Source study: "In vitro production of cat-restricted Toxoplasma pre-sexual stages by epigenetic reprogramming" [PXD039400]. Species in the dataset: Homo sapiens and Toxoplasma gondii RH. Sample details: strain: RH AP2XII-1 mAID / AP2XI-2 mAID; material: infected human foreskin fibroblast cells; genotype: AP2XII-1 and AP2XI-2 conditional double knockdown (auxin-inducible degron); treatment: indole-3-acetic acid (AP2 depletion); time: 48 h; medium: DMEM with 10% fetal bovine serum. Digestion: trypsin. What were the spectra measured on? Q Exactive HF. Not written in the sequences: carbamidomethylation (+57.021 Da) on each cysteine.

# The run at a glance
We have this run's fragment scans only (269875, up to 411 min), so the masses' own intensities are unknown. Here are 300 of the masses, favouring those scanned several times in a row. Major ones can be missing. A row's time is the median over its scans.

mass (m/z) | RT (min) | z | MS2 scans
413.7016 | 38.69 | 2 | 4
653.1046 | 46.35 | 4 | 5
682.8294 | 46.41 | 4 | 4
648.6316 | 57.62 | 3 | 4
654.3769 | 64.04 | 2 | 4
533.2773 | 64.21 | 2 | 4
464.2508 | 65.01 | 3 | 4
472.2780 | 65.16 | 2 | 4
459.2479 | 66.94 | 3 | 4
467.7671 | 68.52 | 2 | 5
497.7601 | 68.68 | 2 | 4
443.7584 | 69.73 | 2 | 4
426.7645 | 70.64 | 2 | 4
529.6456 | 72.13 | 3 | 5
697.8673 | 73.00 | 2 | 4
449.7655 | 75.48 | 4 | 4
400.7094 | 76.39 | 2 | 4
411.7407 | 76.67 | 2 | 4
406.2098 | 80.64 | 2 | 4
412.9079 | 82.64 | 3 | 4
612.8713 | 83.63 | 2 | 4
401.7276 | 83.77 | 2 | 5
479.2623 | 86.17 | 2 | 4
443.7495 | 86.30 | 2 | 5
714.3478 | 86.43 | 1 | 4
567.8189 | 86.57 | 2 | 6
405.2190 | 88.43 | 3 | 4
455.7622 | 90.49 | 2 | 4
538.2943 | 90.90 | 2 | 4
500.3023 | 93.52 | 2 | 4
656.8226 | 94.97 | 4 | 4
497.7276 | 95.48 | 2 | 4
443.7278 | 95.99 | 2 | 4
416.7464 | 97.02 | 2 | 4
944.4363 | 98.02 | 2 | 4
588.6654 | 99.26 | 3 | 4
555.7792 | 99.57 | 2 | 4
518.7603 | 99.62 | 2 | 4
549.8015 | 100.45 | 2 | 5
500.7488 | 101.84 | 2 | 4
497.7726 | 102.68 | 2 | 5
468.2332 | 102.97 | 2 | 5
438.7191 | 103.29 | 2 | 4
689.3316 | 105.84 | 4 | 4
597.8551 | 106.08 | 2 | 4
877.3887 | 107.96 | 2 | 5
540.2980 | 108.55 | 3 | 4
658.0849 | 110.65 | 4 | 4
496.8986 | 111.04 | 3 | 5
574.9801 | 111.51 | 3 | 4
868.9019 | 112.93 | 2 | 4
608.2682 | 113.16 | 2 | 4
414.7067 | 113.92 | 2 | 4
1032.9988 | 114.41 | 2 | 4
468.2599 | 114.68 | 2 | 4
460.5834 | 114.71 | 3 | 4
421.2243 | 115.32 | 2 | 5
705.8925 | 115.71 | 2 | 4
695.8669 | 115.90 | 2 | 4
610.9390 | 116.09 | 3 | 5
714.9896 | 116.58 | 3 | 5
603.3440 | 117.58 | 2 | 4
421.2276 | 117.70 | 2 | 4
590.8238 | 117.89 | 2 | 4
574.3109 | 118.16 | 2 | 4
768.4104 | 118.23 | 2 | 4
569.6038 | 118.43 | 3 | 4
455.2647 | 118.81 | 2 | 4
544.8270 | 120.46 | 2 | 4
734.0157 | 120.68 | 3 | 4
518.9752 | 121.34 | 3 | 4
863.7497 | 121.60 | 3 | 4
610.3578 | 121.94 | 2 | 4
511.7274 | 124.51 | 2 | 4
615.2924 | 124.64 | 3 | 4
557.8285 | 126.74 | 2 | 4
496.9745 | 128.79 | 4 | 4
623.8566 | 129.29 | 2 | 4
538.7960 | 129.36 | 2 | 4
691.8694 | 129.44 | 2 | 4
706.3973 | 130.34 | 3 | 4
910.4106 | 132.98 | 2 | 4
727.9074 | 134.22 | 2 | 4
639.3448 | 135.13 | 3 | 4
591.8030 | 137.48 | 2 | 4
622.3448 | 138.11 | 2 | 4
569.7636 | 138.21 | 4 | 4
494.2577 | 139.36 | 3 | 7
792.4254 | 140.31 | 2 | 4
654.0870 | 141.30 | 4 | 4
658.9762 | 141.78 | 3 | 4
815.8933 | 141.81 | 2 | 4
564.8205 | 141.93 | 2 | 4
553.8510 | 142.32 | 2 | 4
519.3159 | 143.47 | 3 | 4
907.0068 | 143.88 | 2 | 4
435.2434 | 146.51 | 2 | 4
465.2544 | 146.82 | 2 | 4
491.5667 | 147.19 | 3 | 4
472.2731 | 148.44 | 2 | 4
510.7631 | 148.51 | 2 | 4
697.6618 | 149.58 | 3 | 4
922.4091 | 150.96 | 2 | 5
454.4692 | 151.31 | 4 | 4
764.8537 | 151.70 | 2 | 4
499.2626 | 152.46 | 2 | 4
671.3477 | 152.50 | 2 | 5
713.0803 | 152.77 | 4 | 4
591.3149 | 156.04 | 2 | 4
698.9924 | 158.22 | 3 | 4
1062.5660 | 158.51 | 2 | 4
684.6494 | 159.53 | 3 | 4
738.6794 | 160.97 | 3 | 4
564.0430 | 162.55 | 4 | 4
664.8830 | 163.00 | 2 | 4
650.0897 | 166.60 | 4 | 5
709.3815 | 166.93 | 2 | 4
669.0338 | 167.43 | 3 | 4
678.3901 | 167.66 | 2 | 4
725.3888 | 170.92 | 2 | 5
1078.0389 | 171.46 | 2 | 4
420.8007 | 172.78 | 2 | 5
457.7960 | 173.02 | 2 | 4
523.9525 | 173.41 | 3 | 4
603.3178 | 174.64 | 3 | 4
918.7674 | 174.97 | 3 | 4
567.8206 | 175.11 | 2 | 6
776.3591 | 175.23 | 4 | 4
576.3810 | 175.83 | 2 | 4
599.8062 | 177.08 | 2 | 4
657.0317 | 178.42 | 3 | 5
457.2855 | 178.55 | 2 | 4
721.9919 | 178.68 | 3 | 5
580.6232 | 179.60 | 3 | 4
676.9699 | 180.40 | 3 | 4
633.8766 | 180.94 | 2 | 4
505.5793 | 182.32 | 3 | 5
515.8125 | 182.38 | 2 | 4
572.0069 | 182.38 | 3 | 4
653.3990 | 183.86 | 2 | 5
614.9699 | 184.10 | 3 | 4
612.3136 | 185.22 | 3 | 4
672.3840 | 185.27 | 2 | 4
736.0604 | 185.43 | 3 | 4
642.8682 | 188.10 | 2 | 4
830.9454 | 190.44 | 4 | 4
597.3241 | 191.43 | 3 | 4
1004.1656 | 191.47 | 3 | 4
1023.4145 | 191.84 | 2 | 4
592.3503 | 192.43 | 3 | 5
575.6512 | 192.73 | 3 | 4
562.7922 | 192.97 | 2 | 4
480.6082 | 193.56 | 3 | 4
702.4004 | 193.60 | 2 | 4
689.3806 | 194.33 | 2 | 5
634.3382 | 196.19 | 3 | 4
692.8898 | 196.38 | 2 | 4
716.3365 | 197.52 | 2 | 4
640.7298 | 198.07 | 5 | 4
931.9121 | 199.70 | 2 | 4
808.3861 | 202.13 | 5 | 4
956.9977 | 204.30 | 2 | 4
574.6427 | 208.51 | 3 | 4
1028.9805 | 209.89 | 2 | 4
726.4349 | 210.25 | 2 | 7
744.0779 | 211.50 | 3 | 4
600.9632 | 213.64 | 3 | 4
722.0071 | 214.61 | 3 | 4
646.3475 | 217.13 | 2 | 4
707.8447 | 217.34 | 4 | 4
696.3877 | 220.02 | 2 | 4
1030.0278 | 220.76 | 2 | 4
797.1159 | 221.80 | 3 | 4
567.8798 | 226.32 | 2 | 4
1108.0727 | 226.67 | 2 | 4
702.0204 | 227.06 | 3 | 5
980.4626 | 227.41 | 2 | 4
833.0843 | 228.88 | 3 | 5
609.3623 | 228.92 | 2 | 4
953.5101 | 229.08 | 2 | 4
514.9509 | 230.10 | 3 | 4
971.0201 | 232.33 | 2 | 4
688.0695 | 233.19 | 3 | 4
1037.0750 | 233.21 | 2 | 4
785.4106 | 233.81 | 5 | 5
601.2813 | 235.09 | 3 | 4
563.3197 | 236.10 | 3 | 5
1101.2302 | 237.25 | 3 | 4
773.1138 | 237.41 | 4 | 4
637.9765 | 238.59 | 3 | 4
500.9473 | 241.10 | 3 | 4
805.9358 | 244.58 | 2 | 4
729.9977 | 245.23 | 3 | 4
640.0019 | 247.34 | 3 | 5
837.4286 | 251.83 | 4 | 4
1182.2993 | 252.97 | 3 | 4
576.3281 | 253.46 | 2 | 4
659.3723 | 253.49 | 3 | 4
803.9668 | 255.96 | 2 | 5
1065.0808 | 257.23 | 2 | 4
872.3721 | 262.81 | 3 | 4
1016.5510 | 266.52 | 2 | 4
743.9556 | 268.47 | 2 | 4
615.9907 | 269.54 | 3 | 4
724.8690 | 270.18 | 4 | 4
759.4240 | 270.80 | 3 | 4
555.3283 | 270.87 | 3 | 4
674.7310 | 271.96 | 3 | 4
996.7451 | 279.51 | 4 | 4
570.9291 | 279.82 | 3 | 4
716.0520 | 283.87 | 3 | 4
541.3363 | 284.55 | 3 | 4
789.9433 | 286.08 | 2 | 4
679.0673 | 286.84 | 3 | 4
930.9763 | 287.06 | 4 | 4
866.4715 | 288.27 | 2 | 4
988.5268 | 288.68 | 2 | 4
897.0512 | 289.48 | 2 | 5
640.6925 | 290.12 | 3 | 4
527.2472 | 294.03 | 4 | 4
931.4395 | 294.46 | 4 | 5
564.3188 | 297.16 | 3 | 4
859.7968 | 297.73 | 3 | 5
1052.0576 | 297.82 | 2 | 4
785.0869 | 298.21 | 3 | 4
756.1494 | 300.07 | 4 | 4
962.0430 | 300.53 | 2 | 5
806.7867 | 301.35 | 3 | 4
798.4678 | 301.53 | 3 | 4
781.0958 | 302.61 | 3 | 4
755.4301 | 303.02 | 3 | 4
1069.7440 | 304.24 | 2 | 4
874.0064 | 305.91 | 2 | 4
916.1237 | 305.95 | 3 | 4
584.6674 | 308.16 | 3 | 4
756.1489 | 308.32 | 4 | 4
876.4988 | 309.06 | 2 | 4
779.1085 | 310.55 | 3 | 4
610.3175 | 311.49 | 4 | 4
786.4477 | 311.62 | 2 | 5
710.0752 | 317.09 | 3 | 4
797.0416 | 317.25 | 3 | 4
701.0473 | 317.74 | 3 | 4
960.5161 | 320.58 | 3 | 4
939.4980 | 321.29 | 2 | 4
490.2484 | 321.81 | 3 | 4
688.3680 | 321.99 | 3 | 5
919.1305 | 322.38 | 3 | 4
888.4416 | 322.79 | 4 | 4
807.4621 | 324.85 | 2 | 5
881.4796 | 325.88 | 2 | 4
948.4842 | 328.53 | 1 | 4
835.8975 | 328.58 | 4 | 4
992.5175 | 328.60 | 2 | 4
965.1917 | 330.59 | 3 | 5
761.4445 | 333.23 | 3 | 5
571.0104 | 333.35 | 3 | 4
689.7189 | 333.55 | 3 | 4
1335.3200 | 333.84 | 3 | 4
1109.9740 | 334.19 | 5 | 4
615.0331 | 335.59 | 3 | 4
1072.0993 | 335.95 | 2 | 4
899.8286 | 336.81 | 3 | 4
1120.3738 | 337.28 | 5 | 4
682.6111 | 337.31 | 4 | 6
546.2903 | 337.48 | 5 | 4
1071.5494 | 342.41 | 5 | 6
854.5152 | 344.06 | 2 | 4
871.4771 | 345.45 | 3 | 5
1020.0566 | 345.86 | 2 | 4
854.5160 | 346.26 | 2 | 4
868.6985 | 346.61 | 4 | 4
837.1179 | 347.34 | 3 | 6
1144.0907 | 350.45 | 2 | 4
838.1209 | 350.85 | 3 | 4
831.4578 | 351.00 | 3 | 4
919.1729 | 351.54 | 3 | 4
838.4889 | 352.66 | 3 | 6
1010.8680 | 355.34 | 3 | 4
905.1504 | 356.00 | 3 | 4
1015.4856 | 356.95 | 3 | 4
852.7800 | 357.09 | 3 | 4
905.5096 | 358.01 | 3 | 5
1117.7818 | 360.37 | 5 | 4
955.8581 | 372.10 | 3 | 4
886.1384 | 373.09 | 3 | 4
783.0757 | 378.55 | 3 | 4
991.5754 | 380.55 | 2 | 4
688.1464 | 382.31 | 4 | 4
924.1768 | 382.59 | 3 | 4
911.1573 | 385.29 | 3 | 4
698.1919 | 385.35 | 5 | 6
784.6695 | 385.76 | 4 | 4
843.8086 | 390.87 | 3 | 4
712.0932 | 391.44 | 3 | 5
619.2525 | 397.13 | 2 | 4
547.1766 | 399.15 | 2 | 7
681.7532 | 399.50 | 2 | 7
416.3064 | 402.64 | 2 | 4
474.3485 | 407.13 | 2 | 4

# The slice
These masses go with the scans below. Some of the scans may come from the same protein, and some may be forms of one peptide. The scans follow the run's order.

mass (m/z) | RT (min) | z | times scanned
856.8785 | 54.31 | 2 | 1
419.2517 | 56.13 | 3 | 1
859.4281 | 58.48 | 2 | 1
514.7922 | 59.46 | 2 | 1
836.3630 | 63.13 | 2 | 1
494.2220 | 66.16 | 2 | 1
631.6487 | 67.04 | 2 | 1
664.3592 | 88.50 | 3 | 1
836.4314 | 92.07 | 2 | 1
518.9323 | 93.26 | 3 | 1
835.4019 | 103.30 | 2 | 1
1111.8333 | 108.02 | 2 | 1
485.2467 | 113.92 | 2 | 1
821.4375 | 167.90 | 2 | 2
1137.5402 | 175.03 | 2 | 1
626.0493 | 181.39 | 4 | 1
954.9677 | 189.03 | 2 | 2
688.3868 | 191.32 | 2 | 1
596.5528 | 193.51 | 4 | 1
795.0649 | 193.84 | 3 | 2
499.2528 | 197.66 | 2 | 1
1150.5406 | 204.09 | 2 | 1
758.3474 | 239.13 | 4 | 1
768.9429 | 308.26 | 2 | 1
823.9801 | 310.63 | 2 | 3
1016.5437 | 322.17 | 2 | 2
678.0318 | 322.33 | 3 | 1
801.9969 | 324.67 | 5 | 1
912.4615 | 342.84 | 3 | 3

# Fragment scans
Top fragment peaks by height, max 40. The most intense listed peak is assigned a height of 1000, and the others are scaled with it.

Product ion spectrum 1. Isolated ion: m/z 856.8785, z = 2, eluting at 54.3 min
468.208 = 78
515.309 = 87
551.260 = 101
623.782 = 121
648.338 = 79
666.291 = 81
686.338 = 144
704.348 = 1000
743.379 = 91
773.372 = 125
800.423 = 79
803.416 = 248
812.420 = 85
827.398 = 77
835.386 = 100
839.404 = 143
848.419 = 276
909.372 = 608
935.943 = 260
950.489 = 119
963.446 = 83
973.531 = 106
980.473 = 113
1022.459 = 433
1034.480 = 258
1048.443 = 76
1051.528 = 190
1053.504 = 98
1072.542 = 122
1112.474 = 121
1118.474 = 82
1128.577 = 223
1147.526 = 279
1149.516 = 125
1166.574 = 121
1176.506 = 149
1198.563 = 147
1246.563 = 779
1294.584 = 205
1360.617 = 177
ID: CSGENNTFVPTEETK [fairly confident]
Assigned peaks: 704.348 [y6], 803.416 [y7], 1051.528 [y9], 686.338 [y6-18], 950.489 [y8]

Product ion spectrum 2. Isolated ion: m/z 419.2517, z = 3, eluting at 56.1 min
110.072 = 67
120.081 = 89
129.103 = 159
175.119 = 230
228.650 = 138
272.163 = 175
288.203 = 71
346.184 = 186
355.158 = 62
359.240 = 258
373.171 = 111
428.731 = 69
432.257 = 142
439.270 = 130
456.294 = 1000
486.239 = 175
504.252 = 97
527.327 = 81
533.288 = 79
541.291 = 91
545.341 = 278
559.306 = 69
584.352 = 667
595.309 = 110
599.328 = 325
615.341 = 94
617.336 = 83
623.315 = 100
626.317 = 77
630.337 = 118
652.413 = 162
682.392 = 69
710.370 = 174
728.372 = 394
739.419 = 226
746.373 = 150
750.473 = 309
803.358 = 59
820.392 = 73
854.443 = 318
ID: VKTETLGAPALR [confident]
Assigned peaks: 456.294 [y4], 584.352 [y6], 359.240 [y3], 175.119 [y1], 272.163 [int. TLG], 228.650 [y4(2+)], 439.270 [y4-17], 527.327 [y5], 288.203 [y2], 559.306 [b5]
Probable co-eluting peptide: KDEPDAFKELGTGNR/4 at m/z 419.96, with 346.184 [y3], 373.171 [b3], 504.252 [y5], 617.336 [y6], 803.358 [b7]

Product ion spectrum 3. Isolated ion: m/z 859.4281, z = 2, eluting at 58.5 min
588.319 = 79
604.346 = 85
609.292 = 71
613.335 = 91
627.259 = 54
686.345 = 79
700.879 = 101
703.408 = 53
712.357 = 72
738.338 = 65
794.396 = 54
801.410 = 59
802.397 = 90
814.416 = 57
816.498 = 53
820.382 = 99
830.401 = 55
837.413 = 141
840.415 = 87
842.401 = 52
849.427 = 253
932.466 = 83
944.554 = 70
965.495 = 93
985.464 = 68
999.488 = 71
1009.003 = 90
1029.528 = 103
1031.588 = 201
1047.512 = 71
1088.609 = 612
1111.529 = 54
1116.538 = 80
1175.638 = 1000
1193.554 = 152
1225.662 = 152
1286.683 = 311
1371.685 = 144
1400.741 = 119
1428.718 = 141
ID: DSNPQPLKVEMTTEK isolated at M+1 [confident]
Assigned peaks: 1175.638 [y10], 1286.683 [y11-17], 837.413 [y7], 1400.741 [y12], 700.879 [y12(2+)], 820.382 [y7-17], 965.495 [y8], 588.319 [y10(2+)], 712.357 [b13-18(2+)], 609.292 [y5], 738.338 [y6], 801.410 [y14(2+)]

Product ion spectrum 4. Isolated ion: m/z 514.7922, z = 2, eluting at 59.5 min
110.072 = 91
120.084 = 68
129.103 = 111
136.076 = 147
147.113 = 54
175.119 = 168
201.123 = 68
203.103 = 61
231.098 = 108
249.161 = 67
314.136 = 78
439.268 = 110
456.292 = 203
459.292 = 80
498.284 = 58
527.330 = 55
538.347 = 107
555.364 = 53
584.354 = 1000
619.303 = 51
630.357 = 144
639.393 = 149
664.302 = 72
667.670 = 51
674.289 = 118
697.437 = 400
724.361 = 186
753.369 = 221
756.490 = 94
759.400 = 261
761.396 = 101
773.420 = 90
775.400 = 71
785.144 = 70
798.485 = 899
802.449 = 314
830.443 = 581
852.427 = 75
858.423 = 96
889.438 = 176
Against scan 2, the neutral mass is about 227.16 Da lighter. The peaks in common include scan 2's y1, y4, y5 and y6.
ID: TETLGAPALR [confident]
Assigned peaks: 584.354 [y6], 798.485 [y8], 697.437 [y7], 456.292 [y4], 175.119 [y1], 439.268 [y4-17], 231.098 [b2], 314.136 [b3-18], 203.103 [a2], 527.330 [y5]

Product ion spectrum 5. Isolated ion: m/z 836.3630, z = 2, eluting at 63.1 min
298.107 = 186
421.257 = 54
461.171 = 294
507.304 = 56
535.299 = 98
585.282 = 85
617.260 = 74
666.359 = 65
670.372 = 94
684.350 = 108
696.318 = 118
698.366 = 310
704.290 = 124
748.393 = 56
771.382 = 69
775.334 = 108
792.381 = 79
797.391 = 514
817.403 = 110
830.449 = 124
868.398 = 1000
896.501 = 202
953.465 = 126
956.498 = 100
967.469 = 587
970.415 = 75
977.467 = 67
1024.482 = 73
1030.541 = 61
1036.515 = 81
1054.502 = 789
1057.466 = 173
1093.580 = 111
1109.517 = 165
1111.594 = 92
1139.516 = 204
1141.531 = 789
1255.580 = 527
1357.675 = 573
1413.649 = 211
ID: EEGTNSSVATCDVFR [fairly confident]
Assigned peaks: 868.398 [y7], 1054.502 [y9], 1141.531 [y10], 967.469 [y8], 1255.580 [y11], 1413.649 [y13], 298.107 [b3-18], 696.318 [y5], 421.257 [y3]

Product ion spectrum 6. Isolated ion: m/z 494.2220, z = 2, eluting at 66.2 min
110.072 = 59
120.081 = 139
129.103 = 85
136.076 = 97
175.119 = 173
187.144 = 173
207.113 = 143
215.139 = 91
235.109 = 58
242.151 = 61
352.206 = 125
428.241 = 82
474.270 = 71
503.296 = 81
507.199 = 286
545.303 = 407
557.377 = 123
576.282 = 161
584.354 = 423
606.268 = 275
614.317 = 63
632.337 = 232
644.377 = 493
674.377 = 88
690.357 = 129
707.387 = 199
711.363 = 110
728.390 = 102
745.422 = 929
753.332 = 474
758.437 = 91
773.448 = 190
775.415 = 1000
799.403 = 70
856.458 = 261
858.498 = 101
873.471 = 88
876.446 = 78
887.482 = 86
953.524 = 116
ID: SFFVGCDR [confident]
Assigned peaks: 753.332 [y6], 507.199 [y4], 606.268 [y5], 175.119 [y1], 207.113 [a2], 120.081 [imm F], 235.109 [b2]

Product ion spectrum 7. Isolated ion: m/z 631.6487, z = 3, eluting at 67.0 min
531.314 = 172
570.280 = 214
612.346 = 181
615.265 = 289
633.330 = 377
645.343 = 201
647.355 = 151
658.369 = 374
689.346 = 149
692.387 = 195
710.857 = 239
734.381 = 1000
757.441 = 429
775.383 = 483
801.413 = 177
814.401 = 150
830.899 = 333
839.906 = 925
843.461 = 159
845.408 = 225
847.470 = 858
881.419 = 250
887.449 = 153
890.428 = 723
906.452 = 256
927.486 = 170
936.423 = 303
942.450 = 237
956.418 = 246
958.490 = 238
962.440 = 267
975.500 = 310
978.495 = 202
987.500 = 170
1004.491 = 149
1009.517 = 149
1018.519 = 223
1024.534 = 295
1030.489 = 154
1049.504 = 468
ID: LTEEMTAIREENESLK [fairly confident]
Assigned peaks: 839.906 [y14(2+)], 890.428 [y15(2+)], 775.383 [y13(2+)], 830.899 [y14-18(2+)], 881.419 [y15-18(2+)], 710.857 [y12(2+)], 645.343 [y11(2+)], 1004.491 [y8]

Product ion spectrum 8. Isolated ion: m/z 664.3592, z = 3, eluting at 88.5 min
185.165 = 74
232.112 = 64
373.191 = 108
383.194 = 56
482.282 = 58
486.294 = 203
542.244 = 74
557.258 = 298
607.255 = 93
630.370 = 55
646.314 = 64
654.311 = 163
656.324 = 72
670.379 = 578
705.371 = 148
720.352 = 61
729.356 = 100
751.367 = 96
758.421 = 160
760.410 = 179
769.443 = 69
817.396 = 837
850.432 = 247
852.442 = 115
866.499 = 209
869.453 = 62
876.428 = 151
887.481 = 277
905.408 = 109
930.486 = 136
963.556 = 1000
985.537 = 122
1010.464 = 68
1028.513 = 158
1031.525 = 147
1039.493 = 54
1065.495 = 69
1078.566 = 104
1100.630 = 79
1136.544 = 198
ID: LVCVPSKEDPPVPSPLEK [fairly confident]
Assigned peaks: 963.556 [y9], 670.379 [y6], 557.258 [int. PSKED], 866.499 [y8], 486.294 [y4], 760.410 [y14(2+)], 654.311 [int. PSKEDP], 1028.513 [b9], 930.486 [y17-18(2+)], 373.191 [b3], 1078.566 [y10], 185.165 [a2], 769.443 [y7], 482.282 [y9(2+)]

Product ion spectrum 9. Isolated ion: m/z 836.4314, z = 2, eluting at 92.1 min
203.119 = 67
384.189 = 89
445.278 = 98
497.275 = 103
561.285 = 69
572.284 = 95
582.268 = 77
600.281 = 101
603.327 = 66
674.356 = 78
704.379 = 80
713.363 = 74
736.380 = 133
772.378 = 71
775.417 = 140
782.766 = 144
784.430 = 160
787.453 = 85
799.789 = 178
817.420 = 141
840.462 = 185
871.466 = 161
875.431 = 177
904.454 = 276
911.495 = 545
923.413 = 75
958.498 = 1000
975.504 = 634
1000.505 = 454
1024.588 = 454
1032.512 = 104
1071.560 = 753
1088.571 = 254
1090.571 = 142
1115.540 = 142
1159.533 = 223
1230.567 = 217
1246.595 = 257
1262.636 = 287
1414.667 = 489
ID: GAAPGTQLAETIAM(+15.99)PAR isolated at M+1 [fairly confident]
Assigned peaks: 1071.560 [y10-17], 975.504 [y9], 911.495 [y9-64], 904.454 [y8], 1088.571 [y10], 840.462 [y8-64], 775.417 [y7], 736.380 [y14(2+)], 497.275 [int. PGTQL], 384.189 [int. PGTQ], 704.379 [y14-64(2+)], 674.356 [y6], 561.285 [y5]
Probable co-eluting peptide: LFDSHISSPLAEQAR/2 at m/z 835.93, with 600.281 [b5], 713.363 [b6], 784.430 [y7], 871.466 [y8], 958.498 [y9]

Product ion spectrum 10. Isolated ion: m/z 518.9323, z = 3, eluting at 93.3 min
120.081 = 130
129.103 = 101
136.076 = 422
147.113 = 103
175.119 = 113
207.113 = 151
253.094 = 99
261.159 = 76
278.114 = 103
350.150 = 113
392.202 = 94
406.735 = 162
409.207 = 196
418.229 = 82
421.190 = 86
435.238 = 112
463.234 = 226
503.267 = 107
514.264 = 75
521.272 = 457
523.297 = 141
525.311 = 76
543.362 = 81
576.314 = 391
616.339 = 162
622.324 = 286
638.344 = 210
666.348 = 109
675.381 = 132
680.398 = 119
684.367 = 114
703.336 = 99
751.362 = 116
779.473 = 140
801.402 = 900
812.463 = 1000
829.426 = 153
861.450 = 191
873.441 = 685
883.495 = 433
ID: DHPILVEEGFAEAK [confident]
Assigned peaks: 576.314 [b5], 622.324 [y6], 463.234 [b4], 675.381 [b6], 120.081 [imm F], 751.362 [y7], 350.150 [b3], 435.238 [a4], 147.113 [y1], 129.103 [y1-18], 253.094 [b2], 418.229 [y4]

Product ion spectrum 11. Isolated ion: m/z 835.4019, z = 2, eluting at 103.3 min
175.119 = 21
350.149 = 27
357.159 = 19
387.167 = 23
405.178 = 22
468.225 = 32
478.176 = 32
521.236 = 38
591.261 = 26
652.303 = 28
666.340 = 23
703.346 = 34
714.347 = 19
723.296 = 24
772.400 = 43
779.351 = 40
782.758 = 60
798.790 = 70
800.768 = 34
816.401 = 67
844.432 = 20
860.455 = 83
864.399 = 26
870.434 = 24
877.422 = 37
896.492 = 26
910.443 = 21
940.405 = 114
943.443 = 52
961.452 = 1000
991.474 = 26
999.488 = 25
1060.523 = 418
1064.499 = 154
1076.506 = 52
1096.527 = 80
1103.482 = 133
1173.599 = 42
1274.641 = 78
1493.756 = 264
ID: SFCTIVPCVASGTNR isolated at M+1 [confident]
Assigned peaks: 961.452 [y9], 1060.523 [y10], 1064.499 [b9], 1274.641 [y12], 943.443 [y9-18], 1173.599 [y11], 478.176 [b4-18], 864.399 [y8], 591.261 [b5-18], 175.119 [y1], 357.159 [int. VPC]

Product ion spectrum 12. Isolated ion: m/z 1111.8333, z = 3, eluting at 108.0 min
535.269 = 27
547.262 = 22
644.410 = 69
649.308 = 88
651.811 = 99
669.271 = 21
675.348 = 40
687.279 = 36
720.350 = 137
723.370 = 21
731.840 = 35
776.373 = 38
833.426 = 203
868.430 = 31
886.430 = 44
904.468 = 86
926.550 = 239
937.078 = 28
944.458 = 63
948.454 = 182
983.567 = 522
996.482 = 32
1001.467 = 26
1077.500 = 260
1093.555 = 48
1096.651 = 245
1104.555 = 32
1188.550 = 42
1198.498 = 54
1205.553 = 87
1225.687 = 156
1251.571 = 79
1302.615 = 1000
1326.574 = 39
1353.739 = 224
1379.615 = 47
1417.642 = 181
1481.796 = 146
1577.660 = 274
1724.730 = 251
ID: CGSEASIKPASYQTQFCDPQEDLANCTVR isolated at M+1 [confident]
Assigned peaks: 1302.615 [y11], 1577.660 [y13], 1077.500 [y9], 1724.730 [y14], 833.426 [y7], 948.454 [y8], 1417.642 [y12], 720.350 [y6], 651.811 [y11(2+)], 649.308 [y5], 1205.553 [y10], 1251.571 [b12], 1379.615 [b13], 1188.550 [y10-17], 687.279 [b7-18], 731.840 [b14-18(2+)], 535.269 [y4], 1001.467 [b10]

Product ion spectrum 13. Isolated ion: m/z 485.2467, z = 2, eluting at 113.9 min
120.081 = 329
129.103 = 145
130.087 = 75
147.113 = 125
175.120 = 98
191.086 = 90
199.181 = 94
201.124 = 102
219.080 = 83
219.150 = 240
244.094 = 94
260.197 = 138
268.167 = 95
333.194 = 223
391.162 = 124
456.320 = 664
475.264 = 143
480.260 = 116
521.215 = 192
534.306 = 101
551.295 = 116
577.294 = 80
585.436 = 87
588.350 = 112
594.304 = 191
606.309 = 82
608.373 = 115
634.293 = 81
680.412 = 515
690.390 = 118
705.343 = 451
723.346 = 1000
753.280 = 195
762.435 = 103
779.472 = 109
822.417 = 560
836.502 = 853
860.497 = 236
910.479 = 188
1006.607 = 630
ID: FVENFWK [confident]
Assigned peaks: 723.346 [y5], 822.417 [y6], 705.343 [y5-18], 120.081 [imm F], 219.150 [a2], 333.194 [y2], 594.304 [y4], 129.103 [y1-18], 147.113 [y1], 391.162 [int. ENF], 480.260 [y3], 130.087 [y1-17]

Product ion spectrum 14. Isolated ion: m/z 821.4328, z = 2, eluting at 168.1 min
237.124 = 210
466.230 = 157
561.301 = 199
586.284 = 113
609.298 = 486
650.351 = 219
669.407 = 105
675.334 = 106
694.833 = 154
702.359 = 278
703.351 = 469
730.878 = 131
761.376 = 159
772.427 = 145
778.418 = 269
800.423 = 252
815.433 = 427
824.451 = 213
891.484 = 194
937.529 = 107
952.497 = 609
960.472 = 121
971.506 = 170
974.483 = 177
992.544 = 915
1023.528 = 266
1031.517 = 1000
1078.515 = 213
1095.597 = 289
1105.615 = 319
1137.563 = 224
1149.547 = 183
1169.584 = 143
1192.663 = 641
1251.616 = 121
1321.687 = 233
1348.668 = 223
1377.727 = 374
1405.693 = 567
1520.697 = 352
ID: TYNASITLQNELFK [confident]
Assigned peaks: 992.544 [y8], 1192.663 [y10], 1377.727 [y12], 1105.615 [y9], 778.418 [y6], 1348.668 [b12], 650.351 [y5], 237.124 [a2], 891.484 [y7], 974.483 [b9-18], 761.376 [y6-17]

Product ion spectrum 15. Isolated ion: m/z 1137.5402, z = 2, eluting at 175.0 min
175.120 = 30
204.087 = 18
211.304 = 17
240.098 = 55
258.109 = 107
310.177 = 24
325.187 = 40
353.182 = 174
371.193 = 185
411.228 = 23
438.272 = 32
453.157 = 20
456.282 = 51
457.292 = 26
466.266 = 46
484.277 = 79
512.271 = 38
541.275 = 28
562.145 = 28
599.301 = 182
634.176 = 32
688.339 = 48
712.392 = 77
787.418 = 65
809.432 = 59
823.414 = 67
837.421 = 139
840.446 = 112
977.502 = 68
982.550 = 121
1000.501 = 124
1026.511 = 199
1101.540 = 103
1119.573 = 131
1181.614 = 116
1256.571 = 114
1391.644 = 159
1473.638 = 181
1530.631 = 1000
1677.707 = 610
ID: EQLILFGGCDDGEQLSTTYK [confident]
Assigned peaks: 1530.631 [y14], 1677.707 [y15], 1026.511 [y9], 371.193 [b3], 599.301 [y5], 353.182 [b3-18], 1000.501 [b9-18], 1256.571 [y11], 840.446 [y7], 258.109 [b2], 484.277 [b4], 712.392 [y6], 823.414 [y7-17], 240.098 [b2-18], 456.282 [a4], 466.266 [b4-18], 512.271 [y4], 310.177 [y2], 411.228 [y3]

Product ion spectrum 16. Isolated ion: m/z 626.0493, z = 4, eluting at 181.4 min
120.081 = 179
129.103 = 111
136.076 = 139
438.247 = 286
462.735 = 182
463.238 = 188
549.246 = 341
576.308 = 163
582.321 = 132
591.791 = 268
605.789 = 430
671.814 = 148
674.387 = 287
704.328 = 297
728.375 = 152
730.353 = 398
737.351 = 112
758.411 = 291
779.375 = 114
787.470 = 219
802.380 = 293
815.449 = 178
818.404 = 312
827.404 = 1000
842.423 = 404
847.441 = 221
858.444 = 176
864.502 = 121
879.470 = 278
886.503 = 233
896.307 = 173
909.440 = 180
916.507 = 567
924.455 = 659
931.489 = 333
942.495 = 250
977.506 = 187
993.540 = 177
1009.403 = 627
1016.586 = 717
ID: QWSYLEHNGLMFAPPYEPHGK [fairly confident]
Assigned peaks: 827.404 [y7], 924.455 [y8], 605.789 [b10-18(2+)], 730.353 [y6], 549.246 [b9-18(2+)], 438.247 [y4], 463.238 [int. LMFA], 462.735 [y8(2+)], 120.081 [imm F], 136.076 [imm Y], 779.375 [y14(2+)], 129.103 [y1-18]

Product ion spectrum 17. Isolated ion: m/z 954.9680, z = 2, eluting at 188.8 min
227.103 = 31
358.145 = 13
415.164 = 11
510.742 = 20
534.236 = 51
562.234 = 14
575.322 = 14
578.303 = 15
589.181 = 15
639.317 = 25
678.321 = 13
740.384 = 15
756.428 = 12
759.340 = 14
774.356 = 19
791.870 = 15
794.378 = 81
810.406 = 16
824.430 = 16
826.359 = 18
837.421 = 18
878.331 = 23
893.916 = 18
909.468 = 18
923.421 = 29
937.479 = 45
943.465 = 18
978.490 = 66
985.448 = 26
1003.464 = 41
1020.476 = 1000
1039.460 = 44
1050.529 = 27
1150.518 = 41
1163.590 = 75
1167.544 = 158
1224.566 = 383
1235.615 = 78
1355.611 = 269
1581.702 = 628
ID: LTIPEMGFPESEQQFR [confident]
Assigned peaks: 1020.476 [y8], 1581.702 [y13], 1224.566 [y10], 1355.611 [y11], 1167.544 [y9], 794.378 [y6], 1150.518 [y9-17], 227.103 [int. PE], 923.421 [y7], 510.742 [y8(2+)], 578.303 [y4], 562.234 [int. PEMGF], 358.145 [int. PEM], 415.164 [int. PEMG]

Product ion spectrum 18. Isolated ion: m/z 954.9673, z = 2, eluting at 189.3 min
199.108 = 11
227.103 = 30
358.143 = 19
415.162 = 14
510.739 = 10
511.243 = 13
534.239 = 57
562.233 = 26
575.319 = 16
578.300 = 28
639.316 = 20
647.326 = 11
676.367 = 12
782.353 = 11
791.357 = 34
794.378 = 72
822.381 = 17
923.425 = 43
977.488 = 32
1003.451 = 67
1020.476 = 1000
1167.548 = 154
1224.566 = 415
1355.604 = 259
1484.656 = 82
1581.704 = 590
The same precursor as scan 17. Shared peaks include that scan's y6, y7, y8, y8(2+), y9, y10, y11 and y13.
ID: LTIPEMGFPESEQQFR [confident]
Assigned peaks: 1020.476 [y8], 1581.704 [y13], 1224.566 [y10], 1355.604 [y11], 1167.548 [y9], 1484.656 [y12], 794.378 [y6], 1003.451 [y8-17], 923.425 [y7], 791.357 [y13(2+)], 227.103 [int. PE], 578.300 [y4], 562.233 [int. PEMGF], 358.143 [int. PEM], 415.162 [int. PEMG], 511.243 [y8(2+) M+1], 782.353 [y13-18(2+)], 199.108 [int. PE-28], 510.739 [y8(2+)]

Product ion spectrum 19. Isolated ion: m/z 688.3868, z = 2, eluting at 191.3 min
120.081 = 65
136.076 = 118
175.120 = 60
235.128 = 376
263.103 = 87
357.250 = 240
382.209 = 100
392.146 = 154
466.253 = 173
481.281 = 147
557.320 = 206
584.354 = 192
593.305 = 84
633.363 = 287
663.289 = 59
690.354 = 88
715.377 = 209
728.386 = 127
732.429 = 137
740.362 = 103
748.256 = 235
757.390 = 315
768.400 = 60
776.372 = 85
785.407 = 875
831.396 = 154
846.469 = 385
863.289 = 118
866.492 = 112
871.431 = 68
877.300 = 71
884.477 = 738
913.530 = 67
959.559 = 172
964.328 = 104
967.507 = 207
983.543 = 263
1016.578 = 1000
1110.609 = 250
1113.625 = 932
ID: YVPGLNVFEPIK [confident]
Assigned peaks: 1016.578 [y9], 1113.625 [y10], 846.469 [y7], 633.363 [y5], 357.250 [y3], 557.320 [y10(2+)], 959.559 [y8], 481.281 [int. PGLNV], 732.429 [y6], 136.076 [imm Y], 382.209 [int. PGLN], 120.081 [imm F]

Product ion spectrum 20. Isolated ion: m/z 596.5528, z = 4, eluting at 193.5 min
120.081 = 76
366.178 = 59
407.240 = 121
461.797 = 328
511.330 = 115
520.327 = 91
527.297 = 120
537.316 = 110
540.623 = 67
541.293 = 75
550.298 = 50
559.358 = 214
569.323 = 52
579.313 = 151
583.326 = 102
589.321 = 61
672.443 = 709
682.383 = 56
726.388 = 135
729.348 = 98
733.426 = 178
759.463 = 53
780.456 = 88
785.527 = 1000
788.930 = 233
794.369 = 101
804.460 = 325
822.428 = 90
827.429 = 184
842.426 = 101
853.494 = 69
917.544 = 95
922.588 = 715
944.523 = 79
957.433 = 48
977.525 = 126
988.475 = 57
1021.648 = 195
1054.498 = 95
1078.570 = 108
ID: VEHLTFDTEKQEVTFDFLGK [fairly confident]
Assigned peaks: 827.429 [y7], 579.313 [y5], 726.388 [y6], 729.348 [b12(2+)], 120.081 [imm F], 366.178 [b3]

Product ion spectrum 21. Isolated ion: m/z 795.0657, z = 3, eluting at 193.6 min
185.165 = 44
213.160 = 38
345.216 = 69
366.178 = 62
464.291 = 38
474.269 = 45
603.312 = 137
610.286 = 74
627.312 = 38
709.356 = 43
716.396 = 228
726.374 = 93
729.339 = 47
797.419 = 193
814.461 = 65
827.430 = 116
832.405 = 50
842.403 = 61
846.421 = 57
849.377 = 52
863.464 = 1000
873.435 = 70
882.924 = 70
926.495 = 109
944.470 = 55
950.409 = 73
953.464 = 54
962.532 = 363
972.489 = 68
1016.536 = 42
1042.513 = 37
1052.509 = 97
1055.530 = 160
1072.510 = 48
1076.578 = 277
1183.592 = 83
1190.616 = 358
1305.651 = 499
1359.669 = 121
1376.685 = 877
The same neutral mass as scan 20, in a different charge state and at about the same time. The peaks in common include scan 20's b3, b12(2+), y6 and y7.
ID: VEHLTFDTEKQEVTFDFLGK [fairly confident]
Assigned peaks: 1055.530 [y9], 827.430 [y7], 926.495 [y8], 726.374 [y6], 1183.592 [y10], 366.178 [b3], 842.403 [b7], 944.470 [y16-17(2+)], 1072.510 [b9], 729.339 [b12(2+)], 709.356 [b6-18], 464.291 [y4]
Probable co-eluting peptide: VLADNNVFLEELGR/2 at m/z 794.92, with 213.160 [b2], 474.269 [y4], 603.312 [y5], 627.312 [b6], 716.396 [y6], 863.464 [y7], 962.532 [y8], 1076.578 [y9], 1190.616 [y10], 1376.685 [y12]

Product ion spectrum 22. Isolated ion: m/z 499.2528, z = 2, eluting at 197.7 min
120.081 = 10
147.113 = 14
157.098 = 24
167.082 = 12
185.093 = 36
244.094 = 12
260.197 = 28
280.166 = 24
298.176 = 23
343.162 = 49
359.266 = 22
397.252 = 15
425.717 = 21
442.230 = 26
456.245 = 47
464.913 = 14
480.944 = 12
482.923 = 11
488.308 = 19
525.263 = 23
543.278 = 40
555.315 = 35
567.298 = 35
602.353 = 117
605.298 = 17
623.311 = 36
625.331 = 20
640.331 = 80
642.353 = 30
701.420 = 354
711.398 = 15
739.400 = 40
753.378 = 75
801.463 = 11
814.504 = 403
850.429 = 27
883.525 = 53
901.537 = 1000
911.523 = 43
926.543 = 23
ID: FPWAMFAK [fairly confident]
Assigned peaks: 753.378 [y6], 567.298 [y5], 850.429 [y7], 425.717 [y7(2+)], 147.113 [y1], 120.081 [imm F]

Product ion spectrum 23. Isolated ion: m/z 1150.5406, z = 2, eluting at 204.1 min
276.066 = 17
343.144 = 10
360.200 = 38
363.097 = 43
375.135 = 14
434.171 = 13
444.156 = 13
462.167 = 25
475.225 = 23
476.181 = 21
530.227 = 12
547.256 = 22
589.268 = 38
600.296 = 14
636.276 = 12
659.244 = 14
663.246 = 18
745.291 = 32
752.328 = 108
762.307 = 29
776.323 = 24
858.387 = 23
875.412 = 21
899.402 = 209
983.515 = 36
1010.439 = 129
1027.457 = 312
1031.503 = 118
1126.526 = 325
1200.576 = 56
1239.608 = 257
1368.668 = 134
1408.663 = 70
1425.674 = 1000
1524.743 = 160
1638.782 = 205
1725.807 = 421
ID: ISCDVSNVGELVQFYNDANR [confident]
Assigned peaks: 1425.674 [y12], 1725.807 [y15], 1126.526 [y9], 1027.457 [y8], 1239.608 [y10], 899.402 [y7], 1638.782 [y14], 1524.743 [y13], 1010.439 [y8-17], 752.328 [y6], 363.097 [int. SCD], 589.268 [y5], 360.200 [y3], 462.167 [int. SCDV], 776.323 [b7], 475.225 [y4], 476.181 [b4], 276.066 [int. CD], 375.135 [int. CDV], 343.144 [b3-18]

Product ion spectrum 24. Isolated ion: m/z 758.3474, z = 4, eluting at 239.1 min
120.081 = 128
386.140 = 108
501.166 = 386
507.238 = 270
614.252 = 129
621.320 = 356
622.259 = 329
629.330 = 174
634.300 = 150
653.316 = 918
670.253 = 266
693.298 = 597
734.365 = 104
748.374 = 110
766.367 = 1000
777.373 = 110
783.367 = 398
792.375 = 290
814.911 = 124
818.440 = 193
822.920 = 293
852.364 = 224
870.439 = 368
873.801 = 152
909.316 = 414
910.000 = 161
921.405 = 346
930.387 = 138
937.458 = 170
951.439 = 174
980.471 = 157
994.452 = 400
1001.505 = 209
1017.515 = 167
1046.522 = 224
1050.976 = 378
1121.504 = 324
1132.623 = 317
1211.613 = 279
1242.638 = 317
ID: M(+15.99)EHQQLM(+15.99)LDEDIRECEEYLEFLK [tentative]
Assigned peaks: 994.452 [y15(2+)], 1050.976 [y16(2+)], 670.253 [b5], 930.387 [b7], 120.081 [imm F], 814.911 [y12(2+)]

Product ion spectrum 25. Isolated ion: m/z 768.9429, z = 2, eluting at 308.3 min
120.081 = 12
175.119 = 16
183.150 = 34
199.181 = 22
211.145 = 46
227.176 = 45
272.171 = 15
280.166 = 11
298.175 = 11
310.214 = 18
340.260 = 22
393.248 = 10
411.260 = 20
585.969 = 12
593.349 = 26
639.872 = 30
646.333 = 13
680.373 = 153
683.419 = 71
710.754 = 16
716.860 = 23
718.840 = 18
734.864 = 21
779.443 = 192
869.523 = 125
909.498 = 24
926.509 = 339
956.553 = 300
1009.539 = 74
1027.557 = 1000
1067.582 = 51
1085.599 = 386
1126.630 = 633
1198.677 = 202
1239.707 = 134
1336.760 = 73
ID: LSPLVTFVSFSALR [confident]
Assigned peaks: 1027.557 [y9], 1126.630 [y10], 926.509 [y8], 779.443 [y7], 680.373 [y6], 1239.707 [y11], 1009.539 [y9-18], 1336.760 [y12], 211.145 [int. PL], 183.150 [int. PL-28], 593.349 [y5], 411.260 [b4], 310.214 [int. PLV], 175.119 [y1], 120.081 [imm F], 298.175 [b3], 280.166 [b3-18], 393.248 [b4-18]
Probable co-eluting peptide: LLLLESVSGLLQPR/2 at m/z 769.47, with 227.176 [b2], 272.171 [y2], 340.260 [b3], 683.419 [y6], 869.523 [y8], 956.553 [y9], 1085.599 [y10], 1198.677 [y11]

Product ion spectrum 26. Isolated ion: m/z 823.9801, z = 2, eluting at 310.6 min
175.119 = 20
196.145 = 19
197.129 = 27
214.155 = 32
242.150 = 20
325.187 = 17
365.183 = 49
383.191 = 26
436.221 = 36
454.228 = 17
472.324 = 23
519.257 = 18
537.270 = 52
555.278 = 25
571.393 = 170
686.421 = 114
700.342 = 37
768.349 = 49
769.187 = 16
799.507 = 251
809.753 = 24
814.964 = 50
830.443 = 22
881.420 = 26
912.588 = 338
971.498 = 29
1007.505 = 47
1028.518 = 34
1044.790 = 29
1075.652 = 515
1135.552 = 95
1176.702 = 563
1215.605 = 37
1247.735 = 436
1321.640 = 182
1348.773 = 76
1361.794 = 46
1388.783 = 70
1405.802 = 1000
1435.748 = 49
ID: QLGTATYLIDVLALR [confident]
Assigned peaks: 1405.802 [y13], 1176.702 [y10], 1075.652 [y9], 1247.735 [y11], 912.588 [y8], 799.507 [y7], 571.393 [y5], 686.421 [y6], 1348.773 [y12], 1388.783 [y13-17], 214.155 [a2], 383.191 [b4-17], 555.278 [b6-17], 472.324 [y4], 830.443 [b8-18], 175.119 [y1], 242.150 [b2], 454.228 [b5-17]

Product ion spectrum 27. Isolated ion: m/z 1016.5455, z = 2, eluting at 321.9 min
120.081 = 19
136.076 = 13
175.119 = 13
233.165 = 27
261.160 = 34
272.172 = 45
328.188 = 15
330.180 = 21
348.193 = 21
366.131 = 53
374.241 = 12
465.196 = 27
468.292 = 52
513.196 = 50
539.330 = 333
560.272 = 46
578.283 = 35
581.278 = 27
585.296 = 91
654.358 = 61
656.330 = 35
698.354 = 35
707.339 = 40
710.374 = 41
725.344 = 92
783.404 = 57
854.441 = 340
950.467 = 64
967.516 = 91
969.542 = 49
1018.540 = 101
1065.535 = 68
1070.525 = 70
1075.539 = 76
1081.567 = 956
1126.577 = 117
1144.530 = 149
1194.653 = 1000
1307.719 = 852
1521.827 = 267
ID: IFSYDVILNLAEDAPVPR [confident]
Assigned peaks: 1194.653 [y11], 1081.567 [y10], 1307.719 [y12], 854.441 [y8], 539.330 [y5], 1521.827 [y14], 725.344 [b6], 967.516 [y9], 654.358 [y6], 783.404 [y7], 366.131 [int. SYD], 468.292 [y4], 513.196 [int. FSYD], 272.172 [y2], 707.339 [b6-18], 261.160 [b2], 233.165 [a2], 465.196 [int. SYDV], 330.180 [b3-18], 348.193 [b3], 120.081 [imm F], 328.188 [int. DVI], 136.076 [imm Y], 175.119 [y1]

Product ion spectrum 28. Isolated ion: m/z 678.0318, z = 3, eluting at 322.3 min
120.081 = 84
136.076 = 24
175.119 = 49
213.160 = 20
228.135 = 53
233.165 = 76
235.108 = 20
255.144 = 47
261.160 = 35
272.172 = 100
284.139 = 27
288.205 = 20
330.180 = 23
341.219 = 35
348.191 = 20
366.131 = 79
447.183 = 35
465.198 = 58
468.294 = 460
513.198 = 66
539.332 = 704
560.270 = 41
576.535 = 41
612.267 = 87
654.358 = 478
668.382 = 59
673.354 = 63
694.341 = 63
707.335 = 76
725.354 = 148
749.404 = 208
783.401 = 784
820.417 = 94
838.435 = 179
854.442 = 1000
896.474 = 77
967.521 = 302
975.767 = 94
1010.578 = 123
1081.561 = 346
Same neutral mass as scan 27, at another charge and at about the same time. The peaks in common include scan 27's y2, y4, y5, y6, y7, y8, y9 and y10.
ID: IFSYDVILNLAEDAPVPR [confident]
Assigned peaks: 854.442 [y8], 783.401 [y7], 539.332 [y5], 654.358 [y6], 468.294 [y4], 1081.561 [y10], 967.521 [y9], 838.435 [b7], 725.354 [b6], 272.172 [y2], 820.417 [b7-18], 120.081 [imm F], 366.131 [int. SYD], 707.335 [b6-18], 233.165 [a2], 513.198 [int. FSYD], 465.198 [int. SYDV], 228.135 [int. LN], 175.119 [y1], 255.144 [y2-17], 261.160 [b2], 341.219 [int. ILN], 136.076 [imm Y], 330.180 [b3-18], 235.108 [int. FS], 213.160 [int. VI], 348.191 [b3]

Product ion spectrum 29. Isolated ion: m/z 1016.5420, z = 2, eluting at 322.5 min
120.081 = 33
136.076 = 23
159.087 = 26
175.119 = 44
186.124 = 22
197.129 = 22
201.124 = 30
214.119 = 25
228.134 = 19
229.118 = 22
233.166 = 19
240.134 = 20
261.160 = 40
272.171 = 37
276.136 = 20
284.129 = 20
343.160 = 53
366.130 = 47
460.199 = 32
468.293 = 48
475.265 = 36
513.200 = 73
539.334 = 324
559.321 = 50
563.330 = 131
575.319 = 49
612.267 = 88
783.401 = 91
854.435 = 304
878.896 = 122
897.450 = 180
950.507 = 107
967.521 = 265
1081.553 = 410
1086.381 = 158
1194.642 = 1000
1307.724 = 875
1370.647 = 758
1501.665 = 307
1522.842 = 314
The same neutral mass as scan 28, at another charge and at about the same time. The peaks in common include scan 28's y1, y2, y4, y5, y7, y8, y9 and y10.
ID: IFSYDVILNLAEDAPVPR [confident]
Assigned peaks: 1194.642 [y11], 1307.724 [y12], 1081.553 [y10], 539.334 [y5], 854.435 [y8], 967.521 [y9], 950.507 [y9-17], 783.401 [y7], 513.200 [int. FSYD], 468.293 [y4], 366.130 [int. SYD], 175.119 [y1], 261.160 [b2], 272.171 [y2], 475.265 [y9-18(2+)], 120.081 [imm F], 136.076 [imm Y], 197.129 [int. PV], 233.166 [a2], 228.134 [int. LN]

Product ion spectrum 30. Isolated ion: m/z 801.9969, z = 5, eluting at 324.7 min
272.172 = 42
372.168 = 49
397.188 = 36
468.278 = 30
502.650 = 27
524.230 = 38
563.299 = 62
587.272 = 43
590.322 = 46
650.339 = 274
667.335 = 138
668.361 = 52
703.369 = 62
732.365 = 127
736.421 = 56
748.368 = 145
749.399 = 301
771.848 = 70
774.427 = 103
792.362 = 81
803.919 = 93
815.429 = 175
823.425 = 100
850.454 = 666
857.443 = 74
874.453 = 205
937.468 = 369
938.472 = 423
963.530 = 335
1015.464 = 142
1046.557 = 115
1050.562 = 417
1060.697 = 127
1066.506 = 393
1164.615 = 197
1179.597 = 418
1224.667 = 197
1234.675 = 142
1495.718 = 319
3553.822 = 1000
ID: QLTYHGKPVSLPPEAEEVANYWCGVLESDYATKPR isolated at M+1 [tentative]; else QITYHGKPVSLPPEAEEVANYWCGVLESDYATKPR isolated at M+1 [tentative]
I/L variants: identical fragment masses.
Assigned peaks (first sequence): 850.454 [y7], 938.472 [y8 M+1], 1179.597 [y10], 1066.506 [y9], 937.468 [y8], 1495.718 [y13], 874.453 [b16(2+)], 1224.667 [b11], 748.368 [y13(2+)], 1015.464 [y17(2+)], 774.427 [b14(2+)], 668.361 [y12(2+)], 272.172 [y2]

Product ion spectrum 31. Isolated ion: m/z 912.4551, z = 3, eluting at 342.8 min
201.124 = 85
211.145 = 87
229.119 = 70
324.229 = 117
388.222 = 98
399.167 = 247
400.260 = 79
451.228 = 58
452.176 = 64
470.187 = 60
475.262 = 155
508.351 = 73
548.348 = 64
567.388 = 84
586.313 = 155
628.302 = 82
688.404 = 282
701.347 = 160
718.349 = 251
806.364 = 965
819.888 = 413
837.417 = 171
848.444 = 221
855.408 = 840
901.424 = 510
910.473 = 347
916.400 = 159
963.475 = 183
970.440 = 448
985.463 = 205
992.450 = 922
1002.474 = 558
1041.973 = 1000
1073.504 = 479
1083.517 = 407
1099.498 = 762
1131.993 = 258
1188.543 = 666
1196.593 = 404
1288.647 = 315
ID: KFADILPNFVESWWTAEDGEGPVK [fairly confident]
Assigned peaks: 1188.543 [y11], 1002.474 [y10], 901.424 [y9], 688.404 [b6], 701.347 [y7], 586.313 [y6], 324.229 [int. ILP], 400.260 [y4]

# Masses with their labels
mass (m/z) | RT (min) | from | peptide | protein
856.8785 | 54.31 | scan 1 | CSGENNTFVPTEETK | SAG-related sequence SRS15A (A0A7J6KDL1)
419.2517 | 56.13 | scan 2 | VKTETLGAPALR | DNA topoisomerase I (V4ZET0)
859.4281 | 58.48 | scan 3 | DSNPQPLKVEMTTEK isolated at M+1 | SAG-related sequence SRS15A (A0A7J6KDL1)
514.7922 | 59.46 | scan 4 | TETLGAPALR | DNA topoisomerase I (V4ZET0)
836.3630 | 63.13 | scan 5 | EEGTNSSVATCDVFR | Kelch motif domain-containing protein (A0A125YTK6)
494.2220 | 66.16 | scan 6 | SFFVGCDR | SAG-related sequence SRS15A (A0A7J6KDL1)
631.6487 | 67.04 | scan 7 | LTEEMTAIREENESLK | Kelch motif domain-containing protein (A0A125YTK6)
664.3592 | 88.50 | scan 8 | LVCVPSKEDPPVPSPLEK | SAG-related sequence SRS15A (A0A7J6KDL1)
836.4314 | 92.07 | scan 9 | GAAPGTQLAETIAM(+15.99)PAR isolated at M+1 | Kelch motif domain-containing protein (A0A125YTK6)
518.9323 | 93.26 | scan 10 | DHPILVEEGFAEAK | DNA topoisomerase I (V4ZET0)
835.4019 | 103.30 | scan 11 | SFCTIVPCVASGTNR isolated at M+1 | Kelch motif domain-containing protein (A0A125YTK6)
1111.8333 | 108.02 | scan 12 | CGSEASIKPASYQTQFCDPQEDLANCTVR isolated at M+1 | SAG-related sequence SRS15A (A0A7J6KDL1)
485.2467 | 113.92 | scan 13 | FVENFWK | DNA topoisomerase I (V4ZET0)
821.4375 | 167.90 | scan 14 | TYNASITLQNELFK | DNA topoisomerase I (V4ZET0)
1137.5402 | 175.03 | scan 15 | EQLILFGGCDDGEQLSTTYK | Kelch motif domain-containing protein (A0A125YTK6)
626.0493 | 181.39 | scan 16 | QWSYLEHNGLMFAPPYEPHGK | DNA topoisomerase I (V4ZET0)
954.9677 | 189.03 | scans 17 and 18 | LTIPEMGFPESEQQFR | SAG-related sequence SRS15A (A0A7J6KDL1)
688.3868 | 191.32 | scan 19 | YVPGLNVFEPIK | Kelch motif domain-containing protein (A0A125YTK6)
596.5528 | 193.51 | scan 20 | VEHLTFDTEKQEVTFDFLGK | DNA topoisomerase I (V4ZET0)
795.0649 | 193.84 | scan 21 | VEHLTFDTEKQEVTFDFLGK | DNA topoisomerase I (V4ZET0)
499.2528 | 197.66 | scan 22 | FPWAMFAK | DNA topoisomerase I (V4ZET0)
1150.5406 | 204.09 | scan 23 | ISCDVSNVGELVQFYNDANR | DNA topoisomerase I (V4ZET0)
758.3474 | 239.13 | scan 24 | M(+15.99)EHQQLM(+15.99)LDEDIRECEEYLEFLK (uncertain) | DNA topoisomerase I (V4ZET0), if the peptide is right
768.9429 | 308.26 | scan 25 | LSPLVTFVSFSALR | Kelch motif domain-containing protein (A0A125YTK6)
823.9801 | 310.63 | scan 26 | QLGTATYLIDVLALR | DNA topoisomerase I (V4ZET0)
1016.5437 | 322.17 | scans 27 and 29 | IFSYDVILNLAEDAPVPR | DNA topoisomerase I (V4ZET0)
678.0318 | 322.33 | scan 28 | IFSYDVILNLAEDAPVPR | DNA topoisomerase I (V4ZET0)
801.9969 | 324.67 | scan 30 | QLTYHGKPVSLPPEAEEVANYWCGVLESDYATKPR isolated at M+1 (I or L uncertain) | DNA topoisomerase I (V4ZET0)
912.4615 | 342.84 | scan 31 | KFADILPNFVESWWTAEDGEGPVK | SAG-related sequence SRS15A (A0A7J6KDL1)

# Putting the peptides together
- Scans 1, 3, 6, 8, 12, 17, 18 and 31: 7 peptides of SAG-related sequence SRS15A (TGRH88_006860, A0A7J6KDL1, Toxoplasma gondii). These scans cover residues 104-118, 186-193, 233-247 and 254-340 of its 392 residues.
- Scans 2, 4, 10, 13, 14, 16, 20, 21, 22, 23, 26, 27, 28, 29 and 30: 12 peptides of DNA topoisomerase I (BN1205_062760, V4ZET0, Toxoplasma gondii). These scans cover residues 133-144, 244-306, 315-328, 422-439, 520-534, 555-574, 633-646, 712-731 and 878-885 of its 890 residues. Scan 24 may belong here too.
- Scans 5, 7, 9, 11, 15, 19 and 25: 7 peptides of Kelch motif domain-containing protein (BN1205_045600, A0A125YTK6, Toxoplasma gondii). These scans cover residues 169-180, 190-224, 289-305, 441-469 and 504-519 of its 531 residues.